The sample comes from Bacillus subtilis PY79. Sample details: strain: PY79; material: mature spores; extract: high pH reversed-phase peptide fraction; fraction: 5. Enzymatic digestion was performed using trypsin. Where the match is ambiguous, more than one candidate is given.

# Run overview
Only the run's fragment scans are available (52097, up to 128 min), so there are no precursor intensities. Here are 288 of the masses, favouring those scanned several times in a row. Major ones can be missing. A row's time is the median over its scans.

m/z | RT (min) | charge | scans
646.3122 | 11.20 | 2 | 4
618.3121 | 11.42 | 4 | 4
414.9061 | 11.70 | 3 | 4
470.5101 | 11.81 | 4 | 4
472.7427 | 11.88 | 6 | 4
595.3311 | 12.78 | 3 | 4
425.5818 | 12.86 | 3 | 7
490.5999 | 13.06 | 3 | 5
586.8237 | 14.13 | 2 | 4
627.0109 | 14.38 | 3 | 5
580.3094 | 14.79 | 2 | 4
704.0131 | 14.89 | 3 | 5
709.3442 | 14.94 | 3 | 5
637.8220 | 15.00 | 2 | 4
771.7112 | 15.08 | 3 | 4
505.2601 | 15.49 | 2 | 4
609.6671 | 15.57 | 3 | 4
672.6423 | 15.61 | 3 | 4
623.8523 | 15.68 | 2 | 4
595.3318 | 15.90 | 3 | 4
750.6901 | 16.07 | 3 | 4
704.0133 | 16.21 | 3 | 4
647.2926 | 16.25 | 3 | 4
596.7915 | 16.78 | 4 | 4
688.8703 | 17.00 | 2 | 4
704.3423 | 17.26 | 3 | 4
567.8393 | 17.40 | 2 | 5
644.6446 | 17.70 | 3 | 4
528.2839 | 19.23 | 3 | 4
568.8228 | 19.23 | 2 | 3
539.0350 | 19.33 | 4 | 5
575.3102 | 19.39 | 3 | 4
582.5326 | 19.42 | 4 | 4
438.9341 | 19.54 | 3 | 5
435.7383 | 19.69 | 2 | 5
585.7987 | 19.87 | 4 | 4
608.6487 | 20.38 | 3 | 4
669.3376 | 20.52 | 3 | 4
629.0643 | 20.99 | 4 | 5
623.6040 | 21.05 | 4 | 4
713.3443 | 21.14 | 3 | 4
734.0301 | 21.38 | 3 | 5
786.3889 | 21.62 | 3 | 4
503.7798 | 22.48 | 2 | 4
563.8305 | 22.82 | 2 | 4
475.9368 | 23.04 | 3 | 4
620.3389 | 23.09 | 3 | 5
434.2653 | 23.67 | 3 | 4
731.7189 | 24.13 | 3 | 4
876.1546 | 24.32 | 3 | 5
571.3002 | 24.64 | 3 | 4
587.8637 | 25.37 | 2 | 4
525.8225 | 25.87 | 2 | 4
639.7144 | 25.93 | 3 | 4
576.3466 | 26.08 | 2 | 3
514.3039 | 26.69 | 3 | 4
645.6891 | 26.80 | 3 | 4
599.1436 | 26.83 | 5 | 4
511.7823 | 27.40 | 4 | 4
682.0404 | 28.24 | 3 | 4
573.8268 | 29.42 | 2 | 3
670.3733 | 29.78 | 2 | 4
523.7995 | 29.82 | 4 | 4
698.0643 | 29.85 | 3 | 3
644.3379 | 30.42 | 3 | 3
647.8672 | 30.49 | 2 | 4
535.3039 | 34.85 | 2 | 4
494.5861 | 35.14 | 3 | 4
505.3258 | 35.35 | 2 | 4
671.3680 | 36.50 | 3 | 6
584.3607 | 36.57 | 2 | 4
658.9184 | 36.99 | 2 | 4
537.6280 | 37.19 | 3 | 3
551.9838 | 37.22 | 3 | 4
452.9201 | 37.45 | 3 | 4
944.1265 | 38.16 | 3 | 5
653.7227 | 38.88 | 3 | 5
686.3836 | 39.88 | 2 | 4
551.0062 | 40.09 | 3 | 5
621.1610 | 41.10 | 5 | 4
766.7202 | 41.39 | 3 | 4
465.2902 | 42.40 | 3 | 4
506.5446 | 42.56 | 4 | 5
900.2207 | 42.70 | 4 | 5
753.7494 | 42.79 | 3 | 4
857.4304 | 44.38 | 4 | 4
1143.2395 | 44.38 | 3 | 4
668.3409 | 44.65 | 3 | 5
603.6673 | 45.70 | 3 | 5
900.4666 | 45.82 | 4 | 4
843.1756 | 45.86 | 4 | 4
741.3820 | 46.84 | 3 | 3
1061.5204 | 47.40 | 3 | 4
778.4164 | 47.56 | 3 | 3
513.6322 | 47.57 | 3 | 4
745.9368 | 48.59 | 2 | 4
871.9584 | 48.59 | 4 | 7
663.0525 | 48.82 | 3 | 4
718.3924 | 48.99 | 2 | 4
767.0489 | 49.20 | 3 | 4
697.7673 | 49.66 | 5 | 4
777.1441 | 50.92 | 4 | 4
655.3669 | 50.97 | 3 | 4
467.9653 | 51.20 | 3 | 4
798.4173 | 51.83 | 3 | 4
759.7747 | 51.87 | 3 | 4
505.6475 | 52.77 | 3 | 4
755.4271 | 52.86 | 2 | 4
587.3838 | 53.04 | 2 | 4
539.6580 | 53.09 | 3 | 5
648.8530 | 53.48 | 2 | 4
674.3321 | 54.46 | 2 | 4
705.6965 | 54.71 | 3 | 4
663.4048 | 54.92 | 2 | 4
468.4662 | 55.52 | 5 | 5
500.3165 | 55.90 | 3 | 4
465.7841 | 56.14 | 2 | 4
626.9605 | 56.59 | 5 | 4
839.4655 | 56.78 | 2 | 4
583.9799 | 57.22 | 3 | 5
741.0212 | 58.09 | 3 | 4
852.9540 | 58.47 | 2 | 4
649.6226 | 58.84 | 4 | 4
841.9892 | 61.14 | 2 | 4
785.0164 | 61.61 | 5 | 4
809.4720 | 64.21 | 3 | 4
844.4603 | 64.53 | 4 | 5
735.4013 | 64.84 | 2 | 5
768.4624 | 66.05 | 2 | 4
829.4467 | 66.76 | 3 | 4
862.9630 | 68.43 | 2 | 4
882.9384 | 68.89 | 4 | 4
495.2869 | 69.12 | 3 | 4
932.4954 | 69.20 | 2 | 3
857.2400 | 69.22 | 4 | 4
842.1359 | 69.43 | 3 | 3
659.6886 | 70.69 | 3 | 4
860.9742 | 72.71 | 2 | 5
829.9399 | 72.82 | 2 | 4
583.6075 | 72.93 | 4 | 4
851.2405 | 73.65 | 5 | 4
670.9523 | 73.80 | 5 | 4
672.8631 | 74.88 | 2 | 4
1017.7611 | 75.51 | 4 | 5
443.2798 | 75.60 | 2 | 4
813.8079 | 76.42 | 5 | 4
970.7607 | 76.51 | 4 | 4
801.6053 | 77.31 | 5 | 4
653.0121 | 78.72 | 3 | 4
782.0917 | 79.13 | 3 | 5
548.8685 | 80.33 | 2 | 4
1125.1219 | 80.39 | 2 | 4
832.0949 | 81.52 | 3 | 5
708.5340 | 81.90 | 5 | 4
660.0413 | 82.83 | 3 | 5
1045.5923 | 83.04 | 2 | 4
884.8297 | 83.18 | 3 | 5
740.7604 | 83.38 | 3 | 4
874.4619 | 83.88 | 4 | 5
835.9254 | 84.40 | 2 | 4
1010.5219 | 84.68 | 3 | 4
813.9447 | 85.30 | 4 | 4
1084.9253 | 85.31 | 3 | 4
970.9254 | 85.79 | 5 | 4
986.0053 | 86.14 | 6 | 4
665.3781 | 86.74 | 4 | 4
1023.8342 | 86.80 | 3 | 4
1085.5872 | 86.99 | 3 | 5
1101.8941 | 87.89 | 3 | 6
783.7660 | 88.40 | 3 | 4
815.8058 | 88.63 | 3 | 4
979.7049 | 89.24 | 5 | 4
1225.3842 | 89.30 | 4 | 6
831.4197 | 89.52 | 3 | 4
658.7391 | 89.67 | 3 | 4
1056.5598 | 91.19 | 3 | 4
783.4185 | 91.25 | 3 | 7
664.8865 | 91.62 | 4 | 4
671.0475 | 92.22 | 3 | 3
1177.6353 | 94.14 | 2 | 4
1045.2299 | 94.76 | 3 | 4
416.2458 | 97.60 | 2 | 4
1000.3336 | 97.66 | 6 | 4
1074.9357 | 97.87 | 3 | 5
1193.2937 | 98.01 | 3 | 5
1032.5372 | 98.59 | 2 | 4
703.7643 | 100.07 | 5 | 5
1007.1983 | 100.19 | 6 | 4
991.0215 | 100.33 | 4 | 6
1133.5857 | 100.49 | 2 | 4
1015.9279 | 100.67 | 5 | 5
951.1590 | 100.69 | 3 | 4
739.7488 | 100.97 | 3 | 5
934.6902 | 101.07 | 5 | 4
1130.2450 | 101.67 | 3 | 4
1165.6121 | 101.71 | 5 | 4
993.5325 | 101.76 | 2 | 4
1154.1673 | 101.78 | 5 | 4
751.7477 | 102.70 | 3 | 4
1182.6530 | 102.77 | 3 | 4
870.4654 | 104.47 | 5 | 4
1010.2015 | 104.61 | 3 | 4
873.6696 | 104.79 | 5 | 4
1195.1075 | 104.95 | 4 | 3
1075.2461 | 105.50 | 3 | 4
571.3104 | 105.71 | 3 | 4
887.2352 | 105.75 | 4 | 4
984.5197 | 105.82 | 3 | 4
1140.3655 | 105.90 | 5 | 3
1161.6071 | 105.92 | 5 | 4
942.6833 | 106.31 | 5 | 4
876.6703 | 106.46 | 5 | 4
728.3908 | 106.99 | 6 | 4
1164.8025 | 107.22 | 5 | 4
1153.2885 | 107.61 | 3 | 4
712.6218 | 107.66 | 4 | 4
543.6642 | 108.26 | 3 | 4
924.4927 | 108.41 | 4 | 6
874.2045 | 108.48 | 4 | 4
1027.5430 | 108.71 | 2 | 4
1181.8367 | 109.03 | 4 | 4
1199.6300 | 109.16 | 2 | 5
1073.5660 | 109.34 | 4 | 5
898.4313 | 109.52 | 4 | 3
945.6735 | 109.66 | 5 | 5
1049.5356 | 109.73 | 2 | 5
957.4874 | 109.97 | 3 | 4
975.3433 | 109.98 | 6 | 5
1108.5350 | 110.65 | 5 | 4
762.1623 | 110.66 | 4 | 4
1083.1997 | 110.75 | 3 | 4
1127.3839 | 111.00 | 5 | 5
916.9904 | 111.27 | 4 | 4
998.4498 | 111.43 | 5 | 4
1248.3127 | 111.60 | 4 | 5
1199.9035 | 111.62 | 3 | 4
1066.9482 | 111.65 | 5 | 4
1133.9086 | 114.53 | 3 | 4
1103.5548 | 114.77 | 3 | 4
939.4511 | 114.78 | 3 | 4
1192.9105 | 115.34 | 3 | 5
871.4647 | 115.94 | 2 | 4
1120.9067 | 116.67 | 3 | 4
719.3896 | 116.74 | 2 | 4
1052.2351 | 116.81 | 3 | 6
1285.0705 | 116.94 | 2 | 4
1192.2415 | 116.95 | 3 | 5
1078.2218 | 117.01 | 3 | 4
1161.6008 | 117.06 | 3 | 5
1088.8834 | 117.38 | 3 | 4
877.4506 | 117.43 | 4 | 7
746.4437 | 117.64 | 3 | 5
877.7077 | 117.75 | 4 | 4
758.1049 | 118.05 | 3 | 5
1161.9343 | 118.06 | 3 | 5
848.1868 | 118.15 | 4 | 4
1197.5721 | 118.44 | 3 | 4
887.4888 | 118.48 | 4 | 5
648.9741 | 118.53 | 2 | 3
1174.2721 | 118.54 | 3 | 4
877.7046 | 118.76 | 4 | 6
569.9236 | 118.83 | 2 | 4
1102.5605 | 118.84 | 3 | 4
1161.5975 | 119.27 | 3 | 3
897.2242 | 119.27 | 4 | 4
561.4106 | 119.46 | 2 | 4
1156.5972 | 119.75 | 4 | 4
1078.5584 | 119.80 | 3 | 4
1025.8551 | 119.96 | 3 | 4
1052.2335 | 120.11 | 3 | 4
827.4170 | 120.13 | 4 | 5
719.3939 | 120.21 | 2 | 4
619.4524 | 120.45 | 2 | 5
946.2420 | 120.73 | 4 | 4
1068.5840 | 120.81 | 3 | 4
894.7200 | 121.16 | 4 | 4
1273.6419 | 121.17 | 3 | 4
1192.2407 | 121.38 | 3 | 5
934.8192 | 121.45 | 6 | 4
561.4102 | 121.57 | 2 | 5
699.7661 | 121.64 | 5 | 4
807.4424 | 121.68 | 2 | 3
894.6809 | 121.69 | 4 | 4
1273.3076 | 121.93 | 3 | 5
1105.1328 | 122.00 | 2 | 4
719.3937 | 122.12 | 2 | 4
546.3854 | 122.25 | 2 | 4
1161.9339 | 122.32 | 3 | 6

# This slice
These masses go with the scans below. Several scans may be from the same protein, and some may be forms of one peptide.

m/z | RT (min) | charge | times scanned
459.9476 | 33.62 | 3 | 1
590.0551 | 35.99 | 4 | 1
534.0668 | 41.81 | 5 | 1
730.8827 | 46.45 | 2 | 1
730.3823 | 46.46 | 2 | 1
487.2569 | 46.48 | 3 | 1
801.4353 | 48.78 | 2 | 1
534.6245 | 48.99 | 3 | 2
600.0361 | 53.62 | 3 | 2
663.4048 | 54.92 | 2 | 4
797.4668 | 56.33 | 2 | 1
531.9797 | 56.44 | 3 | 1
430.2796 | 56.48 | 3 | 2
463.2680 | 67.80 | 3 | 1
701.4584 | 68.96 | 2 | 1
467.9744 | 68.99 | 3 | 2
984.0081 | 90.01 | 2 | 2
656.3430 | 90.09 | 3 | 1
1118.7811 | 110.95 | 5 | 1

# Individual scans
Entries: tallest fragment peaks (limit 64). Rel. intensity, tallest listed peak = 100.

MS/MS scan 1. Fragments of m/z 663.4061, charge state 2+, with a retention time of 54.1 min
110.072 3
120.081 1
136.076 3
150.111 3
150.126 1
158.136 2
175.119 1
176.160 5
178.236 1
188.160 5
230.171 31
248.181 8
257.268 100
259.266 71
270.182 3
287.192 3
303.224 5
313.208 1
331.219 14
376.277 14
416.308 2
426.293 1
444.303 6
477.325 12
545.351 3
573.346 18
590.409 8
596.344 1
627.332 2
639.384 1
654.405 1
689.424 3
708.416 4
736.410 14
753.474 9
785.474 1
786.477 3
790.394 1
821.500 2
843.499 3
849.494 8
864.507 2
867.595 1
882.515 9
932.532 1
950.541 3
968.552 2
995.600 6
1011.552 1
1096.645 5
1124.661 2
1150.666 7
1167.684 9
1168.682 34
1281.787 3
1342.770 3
Interpreted peaks: 376.277 -> y1+; 477.325 -> y2+; 590.409 -> y3+; 753.474 -> y4+; 882.515 -> y5+; 995.600 -> y6+; 331.219 -> b1+; 444.303 -> b2+; 573.346 -> b3+; 736.410 -> b4+; 849.494 -> b5+; 950.541 -> b6+; 864.507 -> y5-H2O+; 426.293 -> b2-H2O+; 932.532 -> b6-H2O+; 303.224 -> a1+; 416.308 -> a2+; 545.351 -> a3+; 708.416 -> a4+; 821.500 -> a5+; 654.405 -> precursor-H2O++; 136.076 -> imm(Y); 230.171 -> cleaved tag
Call: [+229.1629]-TIEYLTK[+229.1629] (secure)

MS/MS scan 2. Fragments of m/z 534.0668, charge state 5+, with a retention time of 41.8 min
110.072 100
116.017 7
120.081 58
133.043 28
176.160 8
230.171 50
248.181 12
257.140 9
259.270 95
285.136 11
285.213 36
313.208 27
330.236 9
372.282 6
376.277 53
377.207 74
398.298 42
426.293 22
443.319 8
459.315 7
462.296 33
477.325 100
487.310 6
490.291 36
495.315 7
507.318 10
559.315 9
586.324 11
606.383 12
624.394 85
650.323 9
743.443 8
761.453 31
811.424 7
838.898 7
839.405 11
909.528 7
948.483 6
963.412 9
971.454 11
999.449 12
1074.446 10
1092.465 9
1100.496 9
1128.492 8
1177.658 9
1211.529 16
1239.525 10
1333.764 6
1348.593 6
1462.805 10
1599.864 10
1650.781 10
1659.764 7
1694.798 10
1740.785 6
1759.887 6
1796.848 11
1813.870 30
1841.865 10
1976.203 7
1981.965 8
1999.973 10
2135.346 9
Interpreted peaks: 376.277 -> y1+; 477.325 -> y2+; 624.394 -> y3+; 761.453 -> y4+; 1177.658 -> y8+; 1333.764 -> y9+; 1462.805 -> y10+; 1599.864 -> y11+; 1759.887 -> y12+; 377.207 -> b1+; 490.291 -> b2+; 650.323 -> b3+; 459.315 -> y2-H2O+; 606.383 -> y3-H2O+; 743.443 -> y4-H2O+; 1999.973 -> y14-NH3+; 426.293 -> b2-CH4SO+; 586.324 -> b3-CH4SO+; 1694.798 -> b12-CH4SO+; 1740.785 -> b12-H2O+; 1841.865 -> b13-CH4SO+; 462.296 -> a2+; 257.140 -> int(FH-CO); 285.136 -> int(FH); 110.072 -> imm(H); 120.081 -> imm(F); 133.043 -> imm(C(cam)); 230.171 -> cleaved tag
Call: [+229.1629]-M[+15.9949]IC[+57.0215]QEC[+57.0215]HERPATFHFTK[+229.1629] (secure)

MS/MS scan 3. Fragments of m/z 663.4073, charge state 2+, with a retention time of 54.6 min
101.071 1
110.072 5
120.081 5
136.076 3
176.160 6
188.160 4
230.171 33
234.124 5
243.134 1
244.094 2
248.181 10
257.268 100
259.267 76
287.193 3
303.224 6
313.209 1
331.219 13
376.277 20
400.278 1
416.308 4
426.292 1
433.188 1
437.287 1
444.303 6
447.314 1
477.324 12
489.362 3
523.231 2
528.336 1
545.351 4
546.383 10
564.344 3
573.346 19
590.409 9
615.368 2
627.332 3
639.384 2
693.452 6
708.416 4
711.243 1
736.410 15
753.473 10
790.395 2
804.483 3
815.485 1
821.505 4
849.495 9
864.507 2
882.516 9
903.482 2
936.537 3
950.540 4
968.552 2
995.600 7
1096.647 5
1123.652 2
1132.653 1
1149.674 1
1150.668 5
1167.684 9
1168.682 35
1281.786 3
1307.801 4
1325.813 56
Same precursor as scan 1. Recurring here: that scan's b5+, b6+, y1+, y2+, y3+, y4+, y5+ and y6+.
Interpreted peaks: 376.277 -> y1+; 477.324 -> y2+; 590.409 -> y3+; 753.473 -> y4+; 882.516 -> y5+; 995.600 -> y6+; 331.219 -> b1+; 444.303 -> b2+; 573.346 -> b3+; 736.410 -> b4+; 849.495 -> b5+; 950.540 -> b6+; 864.507 -> y5-H2O+; 426.292 -> b2-H2O+; 303.224 -> a1+; 416.308 -> a2+; 545.351 -> a3+; 708.416 -> a4+; 821.505 -> a5+; 1325.813 -> precursor+; 136.076 -> imm(Y); 230.171 -> cleaved tag
Call: [+229.1629]-TIEYLTK[+229.1629] (secure)

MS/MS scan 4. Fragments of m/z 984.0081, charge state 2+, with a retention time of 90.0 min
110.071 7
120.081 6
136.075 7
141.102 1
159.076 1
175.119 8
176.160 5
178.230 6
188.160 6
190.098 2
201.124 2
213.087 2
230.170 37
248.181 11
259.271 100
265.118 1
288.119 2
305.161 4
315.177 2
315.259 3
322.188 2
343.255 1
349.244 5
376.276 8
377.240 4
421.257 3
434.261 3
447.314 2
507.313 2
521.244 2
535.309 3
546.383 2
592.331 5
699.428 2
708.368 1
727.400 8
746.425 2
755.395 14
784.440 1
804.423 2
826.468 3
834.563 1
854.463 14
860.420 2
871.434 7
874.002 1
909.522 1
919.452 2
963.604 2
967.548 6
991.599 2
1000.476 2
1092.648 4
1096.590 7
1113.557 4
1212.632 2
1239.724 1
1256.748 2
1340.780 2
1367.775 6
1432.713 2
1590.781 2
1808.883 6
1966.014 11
Interpreted peaks: 175.119 -> y1+; 322.188 -> y2+; 421.257 -> y3+; 708.368 -> y6+; 871.434 -> y7+; 1000.476 -> y8+; 1113.557 -> y9+; 1212.632 -> y10+; 1432.713 -> y12+; 1590.781 -> y14+; 377.240 -> b1+; 434.261 -> b2+; 535.309 -> b3+; 592.331 -> b4+; 755.395 -> b5+; 854.463 -> b6+; 967.548 -> b7+; 1096.590 -> b8+; 305.161 -> y2-NH3+; 349.244 -> a1+; 507.313 -> a3+; 727.400 -> a5+; 826.468 -> a6+; 288.119 -> int(TGE); 120.081 -> imm(F); 136.075 -> imm(Y); 230.170 -> cleaved tag
Call: [+229.1629]-FGTGYVIEYTGEVFR (secure)

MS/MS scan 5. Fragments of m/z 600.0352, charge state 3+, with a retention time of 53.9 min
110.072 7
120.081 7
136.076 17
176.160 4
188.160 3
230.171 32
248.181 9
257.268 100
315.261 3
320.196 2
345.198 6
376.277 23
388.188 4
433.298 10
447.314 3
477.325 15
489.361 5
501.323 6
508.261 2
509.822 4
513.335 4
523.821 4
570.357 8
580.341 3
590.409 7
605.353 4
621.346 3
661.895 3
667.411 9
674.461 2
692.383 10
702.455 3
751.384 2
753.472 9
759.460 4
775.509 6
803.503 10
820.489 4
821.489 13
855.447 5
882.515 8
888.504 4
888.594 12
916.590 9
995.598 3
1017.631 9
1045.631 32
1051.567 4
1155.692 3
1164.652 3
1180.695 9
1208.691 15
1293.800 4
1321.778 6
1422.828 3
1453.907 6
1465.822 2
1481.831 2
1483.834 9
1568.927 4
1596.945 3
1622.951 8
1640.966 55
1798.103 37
Against scan 3, this peptide measures about 472.28 Da heavier. Shared peaks include scan 3's y1+, y2+, y3+, y4+, y5+ and y6+. Moved by the same mass: scan 3's b1+ to 803.503 (b3+ here), b2+ to 916.590 (b4+ here), b3+ to 1045.631 (b5+ here), b4+ to 1208.691 (b6+ here), b5+ to 1321.778 (b7+ here).
Interpreted peaks: 376.277 -> y1+; 477.325 -> y2+; 590.409 -> y3+; 753.472 -> y4+; 882.515 -> y5+; 995.598 -> y6+; 1453.907 -> y8+; 345.198 -> b1+; 702.455 -> b2+; 803.503 -> b3+; 916.590 -> b4+; 1045.631 -> b5+; 1208.691 -> b6+; 1321.778 -> b7+; 1422.828 -> b8+; 674.461 -> a2+; 775.509 -> a3+; 888.594 -> a4+; 1017.631 -> a5+; 1180.695 -> a6+; 1798.103 -> precursor+; 136.076 -> imm(Y); 230.171 -> cleaved tag
Call: [+229.1629]-DK[+229.1629]TIEYLTK[+229.1629] (secure)

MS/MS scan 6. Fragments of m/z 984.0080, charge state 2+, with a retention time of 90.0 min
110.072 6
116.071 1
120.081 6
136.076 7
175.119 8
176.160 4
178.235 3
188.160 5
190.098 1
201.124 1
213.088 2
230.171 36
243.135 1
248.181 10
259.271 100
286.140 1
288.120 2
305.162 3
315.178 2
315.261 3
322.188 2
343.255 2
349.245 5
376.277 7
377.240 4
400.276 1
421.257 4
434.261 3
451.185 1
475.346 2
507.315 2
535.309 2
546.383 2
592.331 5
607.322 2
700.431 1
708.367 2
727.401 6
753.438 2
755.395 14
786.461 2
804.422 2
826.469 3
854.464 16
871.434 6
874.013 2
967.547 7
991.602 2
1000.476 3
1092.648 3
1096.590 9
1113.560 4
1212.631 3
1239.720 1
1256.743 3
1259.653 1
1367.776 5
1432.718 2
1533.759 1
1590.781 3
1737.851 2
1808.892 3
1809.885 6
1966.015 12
Same precursor as scan 4 and at about the same time. Recurring here: scan 4's y3+, y6+, y7+, y8+, y9+, y10+, y12+ and y14+.
Interpreted peaks: 175.119 -> y1+; 322.188 -> y2+; 421.257 -> y3+; 607.322 -> y5+; 708.367 -> y6+; 871.434 -> y7+; 1000.476 -> y8+; 1113.560 -> y9+; 1212.631 -> y10+; 1432.718 -> y12+; 1533.759 -> y13+; 1590.781 -> y14+; 377.240 -> b1+; 434.261 -> b2+; 535.309 -> b3+; 592.331 -> b4+; 755.395 -> b5+; 854.464 -> b6+; 967.547 -> b7+; 1096.590 -> b8+; 1259.653 -> b9+; 305.162 -> y2-NH3+; 349.245 -> a1+; 507.315 -> a3+; 727.401 -> a5+; 826.469 -> a6+; 286.140 -> int(GEV); 288.120 -> int(TGE); 451.185 -> int(EYTG); 120.081 -> imm(F); 136.076 -> imm(Y); 230.171 -> cleaved tag
Call: [+229.1629]-FGTGYVIEYTGEVFR (secure)

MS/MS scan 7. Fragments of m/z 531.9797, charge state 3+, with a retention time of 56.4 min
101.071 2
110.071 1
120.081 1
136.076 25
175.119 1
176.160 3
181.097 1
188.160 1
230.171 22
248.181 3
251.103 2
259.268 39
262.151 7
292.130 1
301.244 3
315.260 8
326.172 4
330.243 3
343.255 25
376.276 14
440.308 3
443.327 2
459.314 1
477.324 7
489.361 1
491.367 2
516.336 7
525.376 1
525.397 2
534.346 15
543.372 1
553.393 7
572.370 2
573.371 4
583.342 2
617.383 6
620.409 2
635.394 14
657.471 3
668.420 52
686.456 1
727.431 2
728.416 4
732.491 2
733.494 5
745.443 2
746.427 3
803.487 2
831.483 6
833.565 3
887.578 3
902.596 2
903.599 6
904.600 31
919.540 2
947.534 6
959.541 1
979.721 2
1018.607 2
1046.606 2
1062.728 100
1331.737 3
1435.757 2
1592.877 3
Interpreted peaks: 376.276 -> y1+; 477.324 -> y2+; 534.346 -> y3+; 635.394 -> y4+; 343.255 -> b1+; 440.308 -> b2+; 553.393 -> b3+; 668.420 -> b4+; 831.483 -> b5+; 959.541 -> b6+; 459.314 -> y2-H2O+; 516.336 -> y3-H2O+; 617.383 -> y4-H2O+; 745.443 -> y5-H2O+; 746.427 -> y5-NH3+; 315.260 -> a1+; 525.397 -> a3+; 803.487 -> a5+; 326.172 -> int(PLD); 101.071 -> imm(Q); 136.076 -> imm(Y); 230.171 -> cleaved tag
Call: [+229.1629]-IPLDYQTGTK[+229.1629] (secure)

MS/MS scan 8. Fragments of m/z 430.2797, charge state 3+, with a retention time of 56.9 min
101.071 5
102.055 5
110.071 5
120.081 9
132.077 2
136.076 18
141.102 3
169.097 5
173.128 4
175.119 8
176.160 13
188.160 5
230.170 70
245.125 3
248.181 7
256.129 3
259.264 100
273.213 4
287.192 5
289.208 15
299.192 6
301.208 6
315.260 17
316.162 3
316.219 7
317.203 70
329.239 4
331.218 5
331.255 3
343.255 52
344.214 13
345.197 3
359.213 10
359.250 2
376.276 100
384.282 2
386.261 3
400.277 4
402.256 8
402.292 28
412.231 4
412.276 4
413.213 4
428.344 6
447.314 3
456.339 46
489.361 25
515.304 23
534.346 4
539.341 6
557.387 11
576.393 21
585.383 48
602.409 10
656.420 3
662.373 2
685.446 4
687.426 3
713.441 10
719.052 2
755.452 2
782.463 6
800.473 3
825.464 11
Interpreted peaks: 376.276 -> y1+; 489.361 -> y2+; 576.393 -> y3+; 343.255 -> b1+; 456.339 -> b2+; 585.383 -> b3+; 713.441 -> b4+; 800.473 -> b5+; 359.250 -> y1-NH3+; 687.426 -> y4-NH3+; 344.214 -> y4-NH3++; 782.463 -> b5-H2O+; 315.260 -> a1+; 428.344 -> a2+; 557.387 -> a3+; 685.446 -> a4+; 101.071 -> imm(Q); 102.055 -> imm(E); 230.170 -> cleaved tag
Call: [+229.1629]-LLEQSLK[+229.1629] (probable)

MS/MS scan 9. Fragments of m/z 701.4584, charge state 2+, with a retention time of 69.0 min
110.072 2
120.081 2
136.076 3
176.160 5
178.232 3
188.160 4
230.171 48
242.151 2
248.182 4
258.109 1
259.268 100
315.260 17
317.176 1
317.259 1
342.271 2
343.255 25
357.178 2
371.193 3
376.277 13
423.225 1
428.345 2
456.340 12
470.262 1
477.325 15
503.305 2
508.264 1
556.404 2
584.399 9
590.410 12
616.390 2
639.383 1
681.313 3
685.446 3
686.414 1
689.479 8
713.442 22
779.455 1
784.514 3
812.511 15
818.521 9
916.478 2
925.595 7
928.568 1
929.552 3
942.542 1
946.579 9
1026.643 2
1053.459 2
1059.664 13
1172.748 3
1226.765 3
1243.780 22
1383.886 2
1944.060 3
Interpreted peaks: 376.277 -> y1+; 477.325 -> y2+; 590.410 -> y3+; 689.479 -> y4+; 818.521 -> y5+; 946.579 -> y6+; 1059.664 -> y7+; 343.255 -> b1+; 456.340 -> b2+; 584.399 -> b3+; 713.442 -> b4+; 812.511 -> b5+; 925.595 -> b6+; 1026.643 -> b7+; 928.568 -> y6-H2O+; 929.552 -> y6-NH3+; 315.260 -> a1+; 428.345 -> a2+; 556.404 -> a3+; 685.446 -> a4+; 784.514 -> a5+; 242.151 -> int(IQ); 258.109 -> int(QE); 357.178 -> int(QEV); 371.193 -> int(IQE); 470.262 -> int(IQEV); 230.171 -> cleaved tag
Call: [+229.1629]-IIQEVITK[+229.1629] (secure)

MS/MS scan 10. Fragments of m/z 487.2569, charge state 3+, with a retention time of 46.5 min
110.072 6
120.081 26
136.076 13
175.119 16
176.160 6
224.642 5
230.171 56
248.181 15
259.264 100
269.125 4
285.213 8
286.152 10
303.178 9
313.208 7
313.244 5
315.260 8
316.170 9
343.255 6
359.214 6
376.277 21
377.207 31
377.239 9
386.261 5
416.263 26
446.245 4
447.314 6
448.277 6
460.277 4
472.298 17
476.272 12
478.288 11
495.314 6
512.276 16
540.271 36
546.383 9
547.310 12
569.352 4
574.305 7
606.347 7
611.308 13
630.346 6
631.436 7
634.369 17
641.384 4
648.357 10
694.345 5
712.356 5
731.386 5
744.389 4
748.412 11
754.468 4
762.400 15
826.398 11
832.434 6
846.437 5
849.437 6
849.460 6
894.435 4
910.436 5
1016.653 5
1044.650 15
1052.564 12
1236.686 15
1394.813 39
Interpreted peaks: 175.119 -> y1+; 303.178 -> y2+; 416.263 -> y3+; 634.369 -> y5+; 748.412 -> y6+; 849.460 -> y7+; 377.207 -> b1+; 540.271 -> b2+; 611.308 -> b3+; 712.356 -> b4+; 826.398 -> b5+; 286.152 -> y2-NH3+; 731.386 -> y6-NH3+; 832.434 -> y7-NH3+; 476.272 -> b2-CH4SO+; 547.310 -> b3-CH4SO+; 648.357 -> b4-CH4SO+; 694.345 -> b4-H2O+; 762.400 -> b5-CH4SO+; 512.276 -> a2+; 120.081 -> imm(F); 136.076 -> imm(Y); 230.171 -> cleaved tag
Call: [+229.1629]-M[+15.9949]YATNFALQR (secure)

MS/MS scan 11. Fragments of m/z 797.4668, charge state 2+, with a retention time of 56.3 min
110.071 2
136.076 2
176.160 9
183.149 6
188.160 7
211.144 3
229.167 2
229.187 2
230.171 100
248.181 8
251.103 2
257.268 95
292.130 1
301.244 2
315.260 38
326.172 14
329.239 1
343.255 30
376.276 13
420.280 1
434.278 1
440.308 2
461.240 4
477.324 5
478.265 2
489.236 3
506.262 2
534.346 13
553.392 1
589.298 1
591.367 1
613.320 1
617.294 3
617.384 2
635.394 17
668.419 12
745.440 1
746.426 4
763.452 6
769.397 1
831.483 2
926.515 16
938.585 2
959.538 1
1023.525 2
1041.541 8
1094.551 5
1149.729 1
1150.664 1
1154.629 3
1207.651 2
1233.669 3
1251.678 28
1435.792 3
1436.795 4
Same neutral mass as scan 7, at another charge and at about the same time. Shared peaks include scan 7's b3+, b4+, b5+, b6+, y1+, y2+, y3+ and y4+.
Interpreted peaks: 376.276 -> y1+; 477.324 -> y2+; 534.346 -> y3+; 635.394 -> y4+; 763.452 -> y5+; 926.515 -> y6+; 1041.541 -> y7+; 1154.629 -> y8+; 1251.678 -> y9+; 343.255 -> b1+; 440.308 -> b2+; 553.392 -> b3+; 668.419 -> b4+; 831.483 -> b5+; 959.538 -> b6+; 617.384 -> y4-H2O+; 745.440 -> y5-H2O+; 746.426 -> y5-NH3+; 1023.525 -> y7-H2O+; 1233.669 -> y9-H2O+; 315.260 -> a1+; 183.149 -> int(PL-CO); 211.144 -> int(PL); 292.130 -> int(YQ); 326.172 -> int(PLD); 489.236 -> int(PLDY); 617.294 -> int(PLDYQ); 136.076 -> imm(Y); 230.171 -> cleaved tag
Call: [+229.1629]-IPLDYQTGTK[+229.1629] (secure)

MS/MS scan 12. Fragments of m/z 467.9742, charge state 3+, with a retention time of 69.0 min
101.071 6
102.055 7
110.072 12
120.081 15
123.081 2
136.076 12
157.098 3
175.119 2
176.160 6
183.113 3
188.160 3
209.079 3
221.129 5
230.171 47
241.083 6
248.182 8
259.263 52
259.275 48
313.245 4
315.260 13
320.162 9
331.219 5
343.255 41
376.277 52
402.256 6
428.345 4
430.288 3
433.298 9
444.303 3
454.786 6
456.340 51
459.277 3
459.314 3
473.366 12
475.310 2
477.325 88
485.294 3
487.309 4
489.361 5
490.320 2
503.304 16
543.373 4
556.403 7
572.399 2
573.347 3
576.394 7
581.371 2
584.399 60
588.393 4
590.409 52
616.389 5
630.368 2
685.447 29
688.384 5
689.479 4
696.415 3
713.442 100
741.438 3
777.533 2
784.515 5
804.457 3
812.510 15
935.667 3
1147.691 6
Same neutral mass as scan 9, at another charge and at about the same time. Recurring here: that scan's b2+, b3+, b4+, b5+, y1+, y2+, y3+ and y4+.
Interpreted peaks: 376.277 -> y1+; 477.325 -> y2+; 590.409 -> y3+; 689.479 -> y4+; 343.255 -> b1+; 456.340 -> b2+; 584.399 -> b3+; 713.442 -> b4+; 812.510 -> b5+; 459.314 -> y2-H2O+; 572.399 -> y3-H2O+; 696.415 -> b4-NH3+; 315.260 -> a1+; 428.345 -> a2+; 556.403 -> a3+; 685.447 -> a4+; 784.515 -> a5+; 101.071 -> imm(Q); 102.055 -> imm(E); 230.171 -> cleaved tag
Call: [+229.1629]-IIQEVITK[+229.1629] (secure)

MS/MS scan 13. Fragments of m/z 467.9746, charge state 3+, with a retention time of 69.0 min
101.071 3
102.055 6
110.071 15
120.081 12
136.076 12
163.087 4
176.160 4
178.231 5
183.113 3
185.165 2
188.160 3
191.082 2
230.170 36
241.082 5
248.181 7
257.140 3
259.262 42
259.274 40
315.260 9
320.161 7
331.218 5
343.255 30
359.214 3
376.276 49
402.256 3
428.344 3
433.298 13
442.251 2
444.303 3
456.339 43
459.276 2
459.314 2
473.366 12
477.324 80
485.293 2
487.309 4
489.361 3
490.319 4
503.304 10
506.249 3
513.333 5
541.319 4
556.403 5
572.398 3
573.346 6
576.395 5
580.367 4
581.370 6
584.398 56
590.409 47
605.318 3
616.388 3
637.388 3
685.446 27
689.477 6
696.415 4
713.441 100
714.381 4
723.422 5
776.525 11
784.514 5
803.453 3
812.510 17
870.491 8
Same neutral mass as scan 9, in a different charge state and at about the same time. Recurring here: that scan's b2+, b3+, b4+, b5+, y1+, y2+, y3+ and y4+.
Interpreted peaks: 376.276 -> y1+; 477.324 -> y2+; 590.409 -> y3+; 689.477 -> y4+; 343.255 -> b1+; 456.339 -> b2+; 584.398 -> b3+; 713.441 -> b4+; 812.510 -> b5+; 459.314 -> y2-H2O+; 572.398 -> y3-H2O+; 696.415 -> b4-NH3+; 315.260 -> a1+; 428.344 -> a2+; 556.403 -> a3+; 685.446 -> a4+; 784.514 -> a5+; 101.071 -> imm(Q); 102.055 -> imm(E); 230.170 -> cleaved tag
Call: [+229.1629]-IIQEVITK[+229.1629] (secure)

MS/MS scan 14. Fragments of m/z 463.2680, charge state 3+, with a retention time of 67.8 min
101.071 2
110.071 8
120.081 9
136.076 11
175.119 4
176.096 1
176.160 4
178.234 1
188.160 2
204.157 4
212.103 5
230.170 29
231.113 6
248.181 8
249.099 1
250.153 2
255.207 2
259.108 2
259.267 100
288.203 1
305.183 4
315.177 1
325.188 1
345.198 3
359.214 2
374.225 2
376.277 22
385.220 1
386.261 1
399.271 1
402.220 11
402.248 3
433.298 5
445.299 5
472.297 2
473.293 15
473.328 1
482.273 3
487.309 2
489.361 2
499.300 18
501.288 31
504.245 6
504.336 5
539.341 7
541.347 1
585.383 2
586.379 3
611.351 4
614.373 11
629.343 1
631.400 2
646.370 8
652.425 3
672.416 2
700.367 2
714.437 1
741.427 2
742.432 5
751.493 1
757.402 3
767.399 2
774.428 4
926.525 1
Interpreted peaks: 175.119 -> y1+; 288.203 -> y2+; 402.248 -> y3+; 499.300 -> y4+; 250.153 -> y4++; 646.370 -> y5+; 774.428 -> y6+; 345.198 -> b1+; 402.220 -> b2+; 501.288 -> b3+; 614.373 -> b4+; 742.432 -> b5+; 385.220 -> y3-NH3+; 482.273 -> y4-NH3+; 629.343 -> y5-NH3+; 315.177 -> y5-NH3++; 757.402 -> y6-NH3+; 374.225 -> a2+; 473.293 -> a3+; 586.379 -> a4+; 714.437 -> a5+; 325.188 -> int(PNI); 101.071 -> imm(Q); 120.081 -> imm(F); 230.170 -> cleaved tag
Call: [+229.1629]-DGVIQFPNIR (secure)

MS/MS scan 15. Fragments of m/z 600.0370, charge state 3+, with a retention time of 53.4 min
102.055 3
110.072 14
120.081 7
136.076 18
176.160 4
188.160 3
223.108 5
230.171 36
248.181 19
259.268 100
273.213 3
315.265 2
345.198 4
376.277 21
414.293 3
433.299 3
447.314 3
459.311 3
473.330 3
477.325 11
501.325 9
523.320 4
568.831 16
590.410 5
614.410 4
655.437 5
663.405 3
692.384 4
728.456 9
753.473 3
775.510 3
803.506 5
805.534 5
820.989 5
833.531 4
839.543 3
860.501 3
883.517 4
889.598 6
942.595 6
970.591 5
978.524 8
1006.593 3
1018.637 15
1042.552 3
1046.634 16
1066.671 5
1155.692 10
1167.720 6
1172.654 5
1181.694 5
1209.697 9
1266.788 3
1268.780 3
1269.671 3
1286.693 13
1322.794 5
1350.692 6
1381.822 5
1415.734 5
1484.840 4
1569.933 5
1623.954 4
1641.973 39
Same precursor as scan 5 and at about the same time. Recurring here: scan 5's b1+, b3+, y1+, y2+, y3+ and y4+.
Interpreted peaks: 376.277 -> y1+; 477.325 -> y2+; 590.410 -> y3+; 753.473 -> y4+; 345.198 -> b1+; 803.506 -> b3+; 523.320 -> b5++; 459.311 -> y2-H2O+; 775.510 -> a3+; 102.055 -> imm(E); 136.076 -> imm(Y); 230.171 -> cleaved tag
Call: [+229.1629]-DK[+229.1629]TIEYLTK[+229.1629] (probable)

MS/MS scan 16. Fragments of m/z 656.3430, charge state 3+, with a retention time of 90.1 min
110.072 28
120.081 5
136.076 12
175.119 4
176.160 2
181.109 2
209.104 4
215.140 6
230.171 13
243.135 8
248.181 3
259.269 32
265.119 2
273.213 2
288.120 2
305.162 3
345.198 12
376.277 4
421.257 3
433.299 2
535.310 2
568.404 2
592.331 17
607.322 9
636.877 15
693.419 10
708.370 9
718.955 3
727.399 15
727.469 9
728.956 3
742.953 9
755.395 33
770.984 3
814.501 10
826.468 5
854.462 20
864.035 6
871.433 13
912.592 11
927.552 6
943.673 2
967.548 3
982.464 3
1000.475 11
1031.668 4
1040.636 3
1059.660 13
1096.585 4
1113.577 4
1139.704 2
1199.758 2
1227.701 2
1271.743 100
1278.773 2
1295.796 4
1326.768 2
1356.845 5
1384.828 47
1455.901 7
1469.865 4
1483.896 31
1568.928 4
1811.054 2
The same neutral mass as scan 4, in a different charge state and at about the same time. The peaks in common include that scan's b6+, b7+, b8+, y1+, y3+, y6+, y7+ and y8+.
Interpreted peaks: 175.119 -> y1+; 421.257 -> y3+; 607.322 -> y5+; 708.370 -> y6+; 871.433 -> y7+; 1000.475 -> y8+; 535.310 -> b3+; 592.331 -> b4+; 755.395 -> b5+; 854.462 -> b6+; 967.548 -> b7+; 1096.585 -> b8+; 305.162 -> y2-NH3+; 982.464 -> y8-H2O+; 727.399 -> a5+; 826.468 -> a6+; 288.120 -> int(TGE); 120.081 -> imm(F); 136.076 -> imm(Y); 230.171 -> cleaved tag
Call: [+229.1629]-FGTGYVIEYTGEVFR (secure)

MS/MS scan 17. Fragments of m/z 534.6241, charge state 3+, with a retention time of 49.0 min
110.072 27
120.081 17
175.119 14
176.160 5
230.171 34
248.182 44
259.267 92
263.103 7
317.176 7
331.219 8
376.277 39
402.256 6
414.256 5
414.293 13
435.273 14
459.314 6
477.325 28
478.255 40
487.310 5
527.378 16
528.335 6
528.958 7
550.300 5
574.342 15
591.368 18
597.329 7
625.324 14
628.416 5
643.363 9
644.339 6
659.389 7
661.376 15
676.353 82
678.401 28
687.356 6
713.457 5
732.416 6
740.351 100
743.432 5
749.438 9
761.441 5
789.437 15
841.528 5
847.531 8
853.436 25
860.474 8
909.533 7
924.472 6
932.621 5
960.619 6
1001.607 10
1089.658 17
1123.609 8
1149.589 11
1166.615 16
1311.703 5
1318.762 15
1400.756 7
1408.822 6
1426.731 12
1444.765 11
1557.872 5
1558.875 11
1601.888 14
Interpreted peaks: 376.277 -> y1+; 477.325 -> y2+; 591.368 -> y3+; 678.401 -> y4+; 749.438 -> y5+; 331.219 -> b1+; 478.255 -> b2+; 625.324 -> b3+; 740.351 -> b4+; 853.436 -> b5+; 924.472 -> b6+; 459.314 -> y2-H2O+; 574.342 -> y3-NH3+; 661.376 -> y4-NH3+; 732.416 -> y5-NH3+; 414.256 -> b2-CH4SO+; 676.353 -> b4-CH4SO+; 789.437 -> b5-CH4SO+; 860.474 -> b6-CH4SO+; 597.329 -> a3+; 120.081 -> imm(F); 230.171 -> cleaved tag
Call: [+229.1629]-TM[+15.9949]FDLASNTK[+229.1629] (secure)

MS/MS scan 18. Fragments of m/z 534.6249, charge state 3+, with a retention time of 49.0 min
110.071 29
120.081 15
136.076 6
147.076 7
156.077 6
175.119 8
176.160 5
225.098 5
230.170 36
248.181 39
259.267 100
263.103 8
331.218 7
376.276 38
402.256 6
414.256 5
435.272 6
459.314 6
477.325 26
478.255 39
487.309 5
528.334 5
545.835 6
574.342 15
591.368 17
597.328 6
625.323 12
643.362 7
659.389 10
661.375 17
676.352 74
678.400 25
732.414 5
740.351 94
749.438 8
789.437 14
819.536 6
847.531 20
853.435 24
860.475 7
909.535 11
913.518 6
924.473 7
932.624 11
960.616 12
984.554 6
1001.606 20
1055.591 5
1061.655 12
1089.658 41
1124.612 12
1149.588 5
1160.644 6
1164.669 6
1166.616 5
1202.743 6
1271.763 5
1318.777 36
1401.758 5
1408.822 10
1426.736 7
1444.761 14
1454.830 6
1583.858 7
The same precursor as scan 17 and at about the same time. Shared peaks include scan 17's b4+, b5+, b6+, y1+, y2+, y3+, y4+ and y5+.
Interpreted peaks: 376.276 -> y1+; 477.325 -> y2+; 591.368 -> y3+; 678.400 -> y4+; 749.438 -> y5+; 1124.612 -> y8+; 331.218 -> b1+; 478.255 -> b2+; 625.323 -> b3+; 740.351 -> b4+; 853.435 -> b5+; 924.473 -> b6+; 459.314 -> y2-H2O+; 574.342 -> y3-NH3+; 661.375 -> y4-NH3+; 732.414 -> y5-NH3+; 414.256 -> b2-CH4SO+; 676.352 -> b4-CH4SO+; 789.437 -> b5-CH4SO+; 860.475 -> b6-CH4SO+; 597.328 -> a3+; 120.081 -> imm(F); 230.170 -> cleaved tag
Call: [+229.1629]-TM[+15.9949]FDLASNTK[+229.1629] (secure)

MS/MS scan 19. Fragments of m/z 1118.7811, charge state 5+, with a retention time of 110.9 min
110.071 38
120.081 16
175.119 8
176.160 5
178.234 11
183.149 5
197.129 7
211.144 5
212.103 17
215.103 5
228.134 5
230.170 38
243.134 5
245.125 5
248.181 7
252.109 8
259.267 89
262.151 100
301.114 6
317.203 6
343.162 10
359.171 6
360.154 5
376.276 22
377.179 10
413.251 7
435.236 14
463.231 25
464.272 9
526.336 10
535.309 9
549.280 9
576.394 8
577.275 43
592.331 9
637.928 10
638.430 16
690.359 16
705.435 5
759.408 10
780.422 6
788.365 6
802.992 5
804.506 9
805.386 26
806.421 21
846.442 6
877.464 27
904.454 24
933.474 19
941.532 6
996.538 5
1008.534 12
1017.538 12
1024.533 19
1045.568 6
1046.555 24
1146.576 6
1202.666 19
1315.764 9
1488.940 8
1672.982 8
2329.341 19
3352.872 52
Interpreted peaks: -
Call: none found

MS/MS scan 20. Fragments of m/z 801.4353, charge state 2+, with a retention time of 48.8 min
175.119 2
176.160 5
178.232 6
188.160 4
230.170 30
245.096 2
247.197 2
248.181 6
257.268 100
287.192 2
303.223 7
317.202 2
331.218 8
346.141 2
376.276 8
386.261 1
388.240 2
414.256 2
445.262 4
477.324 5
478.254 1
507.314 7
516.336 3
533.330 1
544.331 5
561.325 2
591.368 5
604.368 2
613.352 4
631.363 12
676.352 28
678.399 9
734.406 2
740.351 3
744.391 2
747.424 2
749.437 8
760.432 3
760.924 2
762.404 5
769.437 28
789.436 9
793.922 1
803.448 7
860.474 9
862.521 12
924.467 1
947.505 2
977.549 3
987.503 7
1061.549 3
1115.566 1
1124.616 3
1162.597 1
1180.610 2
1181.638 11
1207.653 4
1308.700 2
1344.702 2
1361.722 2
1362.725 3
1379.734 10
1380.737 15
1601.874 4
The same neutral mass as scan 18, in a different charge state and at about the same time. Recurring here: that scan's b4+, b6+, y1+, y2+, y3+, y4+, y5+ and y8+.
Interpreted peaks: 376.276 -> y1+; 477.324 -> y2+; 591.368 -> y3+; 678.399 -> y4+; 749.437 -> y5+; 862.521 -> y6+; 977.549 -> y7+; 1124.616 -> y8+; 331.218 -> b1+; 478.254 -> b2+; 740.351 -> b4+; 924.467 -> b6+; 1207.653 -> y9-CH4SO+; 414.256 -> b2-CH4SO+; 561.325 -> b3-CH4SO+; 676.352 -> b4-CH4SO+; 789.436 -> b5-CH4SO+; 860.474 -> b6-CH4SO+; 947.505 -> b7-CH4SO+; 1061.549 -> b8-CH4SO+; 1162.597 -> b9-CH4SO+; 303.223 -> a1+; 769.437 -> precursor-CH4SO++; 1601.874 -> precursor+; 230.170 -> cleaved tag
Call: [+229.1629]-TM[+15.9949]FDLASNTK[+229.1629] (secure)

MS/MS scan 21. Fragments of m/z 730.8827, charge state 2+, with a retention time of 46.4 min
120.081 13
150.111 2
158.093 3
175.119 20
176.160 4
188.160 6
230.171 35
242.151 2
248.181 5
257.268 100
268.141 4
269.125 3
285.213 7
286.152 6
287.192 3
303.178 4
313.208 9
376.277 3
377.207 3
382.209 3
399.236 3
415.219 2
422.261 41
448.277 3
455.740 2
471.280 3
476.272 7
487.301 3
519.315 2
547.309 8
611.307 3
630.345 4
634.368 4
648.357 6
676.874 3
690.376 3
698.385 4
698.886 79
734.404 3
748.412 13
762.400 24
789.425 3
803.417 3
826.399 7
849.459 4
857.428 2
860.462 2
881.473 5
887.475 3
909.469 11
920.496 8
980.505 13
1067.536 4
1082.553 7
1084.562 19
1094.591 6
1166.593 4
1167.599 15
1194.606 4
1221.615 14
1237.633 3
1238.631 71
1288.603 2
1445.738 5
Interpreted peaks: 175.119 -> y1+; 303.178 -> y2+; 487.301 -> y4+; 634.368 -> y5+; 748.412 -> y6+; 849.459 -> y7+; 920.496 -> y8+; 377.207 -> b1+; 611.307 -> b3+; 826.399 -> b5+; 158.093 -> y1-NH3+; 286.152 -> y2-NH3+; 399.236 -> y3-NH3+; 476.272 -> b2-CH4SO+; 547.309 -> b3-CH4SO+; 648.357 -> b4-CH4SO+; 762.400 -> b5-CH4SO+; 909.469 -> b6-CH4SO+; 980.505 -> b7-CH4SO+; 698.385 -> precursor-CH4SO++; 120.081 -> imm(F); 230.171 -> cleaved tag; 698.886 -> precursor-CH4SO++ 13C
Call: [+229.1629]-M[+15.9949]YATNFALQR isolated at M+1 (probable)

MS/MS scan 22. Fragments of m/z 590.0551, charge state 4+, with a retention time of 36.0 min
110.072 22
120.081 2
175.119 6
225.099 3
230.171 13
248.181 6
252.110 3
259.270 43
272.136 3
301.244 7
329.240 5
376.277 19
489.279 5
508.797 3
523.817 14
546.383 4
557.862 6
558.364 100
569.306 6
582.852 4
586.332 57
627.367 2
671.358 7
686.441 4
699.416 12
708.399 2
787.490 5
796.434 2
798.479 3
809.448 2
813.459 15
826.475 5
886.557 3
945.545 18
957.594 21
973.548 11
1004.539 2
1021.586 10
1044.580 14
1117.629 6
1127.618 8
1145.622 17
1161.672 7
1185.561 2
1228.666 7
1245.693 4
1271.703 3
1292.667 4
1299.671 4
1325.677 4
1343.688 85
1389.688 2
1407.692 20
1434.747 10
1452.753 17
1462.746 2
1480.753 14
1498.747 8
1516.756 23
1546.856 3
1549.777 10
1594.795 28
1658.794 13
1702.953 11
Interpreted peaks: 175.119 -> y1+; 489.279 -> y4+; 586.332 -> y5+; 699.416 -> y6+; 813.459 -> y7+; 826.475 -> b5+; 973.548 -> b6+; 1044.580 -> b7+; 1145.622 -> b8+; 1292.667 -> b9+; 1407.692 -> b10+; 1658.794 -> b12+; 272.136 -> y2-NH3+; 569.306 -> y5-NH3+; 796.434 -> y7-NH3+; 708.399 -> b4-NH3+; 809.448 -> b5-NH3+; 1127.618 -> b8-H2O+; 1228.666 -> b9-CH4SO+; 1343.688 -> b10-CH4SO+; 1389.688 -> b10-H2O+; 1480.753 -> b11-CH4SO+; 1594.795 -> b12-CH4SO+; 798.479 -> a5+; 945.545 -> a6+; 1117.629 -> a8+; 110.072 -> imm(H); 120.081 -> imm(F); 230.171 -> cleaved tag
Call: [+229.1629]-RPQNTFATM[+15.9949]DHNIPTVNR (secure)

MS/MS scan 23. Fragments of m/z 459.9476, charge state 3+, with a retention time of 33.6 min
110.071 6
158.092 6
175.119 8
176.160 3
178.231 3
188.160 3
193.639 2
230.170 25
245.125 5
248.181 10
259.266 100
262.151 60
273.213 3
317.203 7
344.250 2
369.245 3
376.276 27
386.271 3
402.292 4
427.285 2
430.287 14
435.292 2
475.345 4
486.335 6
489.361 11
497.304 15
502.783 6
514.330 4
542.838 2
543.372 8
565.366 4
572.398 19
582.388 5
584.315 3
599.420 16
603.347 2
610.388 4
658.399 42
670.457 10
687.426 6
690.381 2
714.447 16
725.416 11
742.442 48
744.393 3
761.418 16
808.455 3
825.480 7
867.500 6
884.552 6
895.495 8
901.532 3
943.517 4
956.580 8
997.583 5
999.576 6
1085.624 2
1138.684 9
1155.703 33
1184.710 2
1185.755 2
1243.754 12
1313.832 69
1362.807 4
Interpreted peaks: 376.276 -> y1+; 489.361 -> y2+; 386.271 -> b1+; 193.639 -> b1++; 514.330 -> b2+; 742.442 -> b4+; 572.398 -> y3-CH4SO+; 687.426 -> y4-CH4SO+; 497.304 -> b2-NH3+; 610.388 -> b3-NH3+; 725.416 -> b4-NH3+; 825.480 -> b5-CH4SO+; 486.335 -> a2+; 599.420 -> a3+; 714.447 -> a4+; 230.170 -> cleaved tag
Call: [+229.1629]-RQIDM[+15.9949]LK[+229.1629] (secure)

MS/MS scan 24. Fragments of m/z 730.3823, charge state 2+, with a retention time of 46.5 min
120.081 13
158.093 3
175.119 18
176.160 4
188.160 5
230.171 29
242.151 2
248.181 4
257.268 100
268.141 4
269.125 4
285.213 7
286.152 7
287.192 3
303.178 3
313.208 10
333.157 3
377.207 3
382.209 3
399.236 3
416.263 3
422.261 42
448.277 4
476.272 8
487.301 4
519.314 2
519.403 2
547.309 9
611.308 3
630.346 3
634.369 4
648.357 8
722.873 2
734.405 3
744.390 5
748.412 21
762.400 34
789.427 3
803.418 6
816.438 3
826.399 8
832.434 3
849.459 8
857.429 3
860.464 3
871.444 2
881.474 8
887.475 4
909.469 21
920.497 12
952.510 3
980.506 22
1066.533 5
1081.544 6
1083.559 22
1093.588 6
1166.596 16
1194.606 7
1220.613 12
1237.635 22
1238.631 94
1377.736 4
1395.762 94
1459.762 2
Same neutral mass as scan 10, in a different charge state and at about the same time. Recurring here: scan 10's b3+, b5+, y1+, y2+, y3+, y5+, y6+ and y7+.
Interpreted peaks: 175.119 -> y1+; 303.178 -> y2+; 416.263 -> y3+; 487.301 -> y4+; 634.369 -> y5+; 748.412 -> y6+; 849.459 -> y7+; 920.497 -> y8+; 1083.559 -> y9+; 377.207 -> b1+; 611.308 -> b3+; 826.399 -> b5+; 158.093 -> y1-NH3+; 286.152 -> y2-NH3+; 399.236 -> y3-NH3+; 832.434 -> y7-NH3+; 1066.533 -> y9-NH3+; 476.272 -> b2-CH4SO+; 547.309 -> b3-CH4SO+; 648.357 -> b4-CH4SO+; 762.400 -> b5-CH4SO+; 909.469 -> b6-CH4SO+; 980.506 -> b7-CH4SO+; 1093.588 -> b8-CH4SO+; 1459.762 -> precursor+; 120.081 -> imm(F); 230.171 -> cleaved tag
Call: [+229.1629]-M[+15.9949]YATNFALQR (secure)

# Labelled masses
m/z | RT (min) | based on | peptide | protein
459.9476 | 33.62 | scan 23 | [+229.1629]-RQIDM[+15.9949]LK[+229.1629] | mcsA
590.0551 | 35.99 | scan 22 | [+229.1629]-RPQNTFATM[+15.9949]DHNIPTVNR | leuC
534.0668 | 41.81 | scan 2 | [+229.1629]-M[+15.9949]IC[+57.0215]QEC[+57.0215]HERPATFHFTK[+229.1629] | mcsA
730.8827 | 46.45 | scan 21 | [+229.1629]-M[+15.9949]YATNFALQR isolated at M+1 | amiE
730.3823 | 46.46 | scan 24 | [+229.1629]-M[+15.9949]YATNFALQR | amiE
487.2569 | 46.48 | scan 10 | [+229.1629]-M[+15.9949]YATNFALQR | amiE
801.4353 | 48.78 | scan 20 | [+229.1629]-TM[+15.9949]FDLASNTK[+229.1629] | amiE
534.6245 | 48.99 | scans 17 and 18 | [+229.1629]-TM[+15.9949]FDLASNTK[+229.1629] | amiE
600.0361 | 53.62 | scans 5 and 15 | [+229.1629]-DK[+229.1629]TIEYLTK[+229.1629] | amiE
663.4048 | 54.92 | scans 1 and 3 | [+229.1629]-TIEYLTK[+229.1629] | amiE
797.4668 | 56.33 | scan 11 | [+229.1629]-IPLDYQTGTK[+229.1629] | amiE
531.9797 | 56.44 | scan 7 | [+229.1629]-IPLDYQTGTK[+229.1629] | amiE
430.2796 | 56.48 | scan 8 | [+229.1629]-LLEQSLK[+229.1629] | mcsA
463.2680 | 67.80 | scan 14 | [+229.1629]-DGVIQFPNIR | amiE
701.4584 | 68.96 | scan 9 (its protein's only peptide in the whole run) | [+229.1629]-IIQEVITK[+229.1629] | ysmB (rests on one peptide)
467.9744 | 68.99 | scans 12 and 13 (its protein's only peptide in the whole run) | [+229.1629]-IIQEVITK[+229.1629] | ysmB (rests on one peptide)
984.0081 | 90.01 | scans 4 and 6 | [+229.1629]-FGTGYVIEYTGEVFR | leuC
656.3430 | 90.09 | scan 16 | [+229.1629]-FGTGYVIEYTGEVFR | leuC
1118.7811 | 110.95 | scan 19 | no label | -

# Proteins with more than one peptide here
- Scans 1, 3, 5, 7, 10, 11, 14, 15, 17, 18, 20, 21 and 24: 6 peptides of N-acetylmuramyl-L-alanine amidase (amiE, O05213). These scans cover residues 105-124, 191-209 and 274-283 of its 441 residues.
- Scans 2, 8 and 23: 3 peptides of Protein-arginine kinase activator protein (mcsA, P37569). These scans cover residues 1-17, 140-146 and 170-176 of its 185 residues.
- Scans 4, 6, 16 and 22: 2 peptides of 3-isopropylmalate dehydratase large subunit (leuC, P80858). These scans cover residues 54-71 and 195-209 of its 472 residues.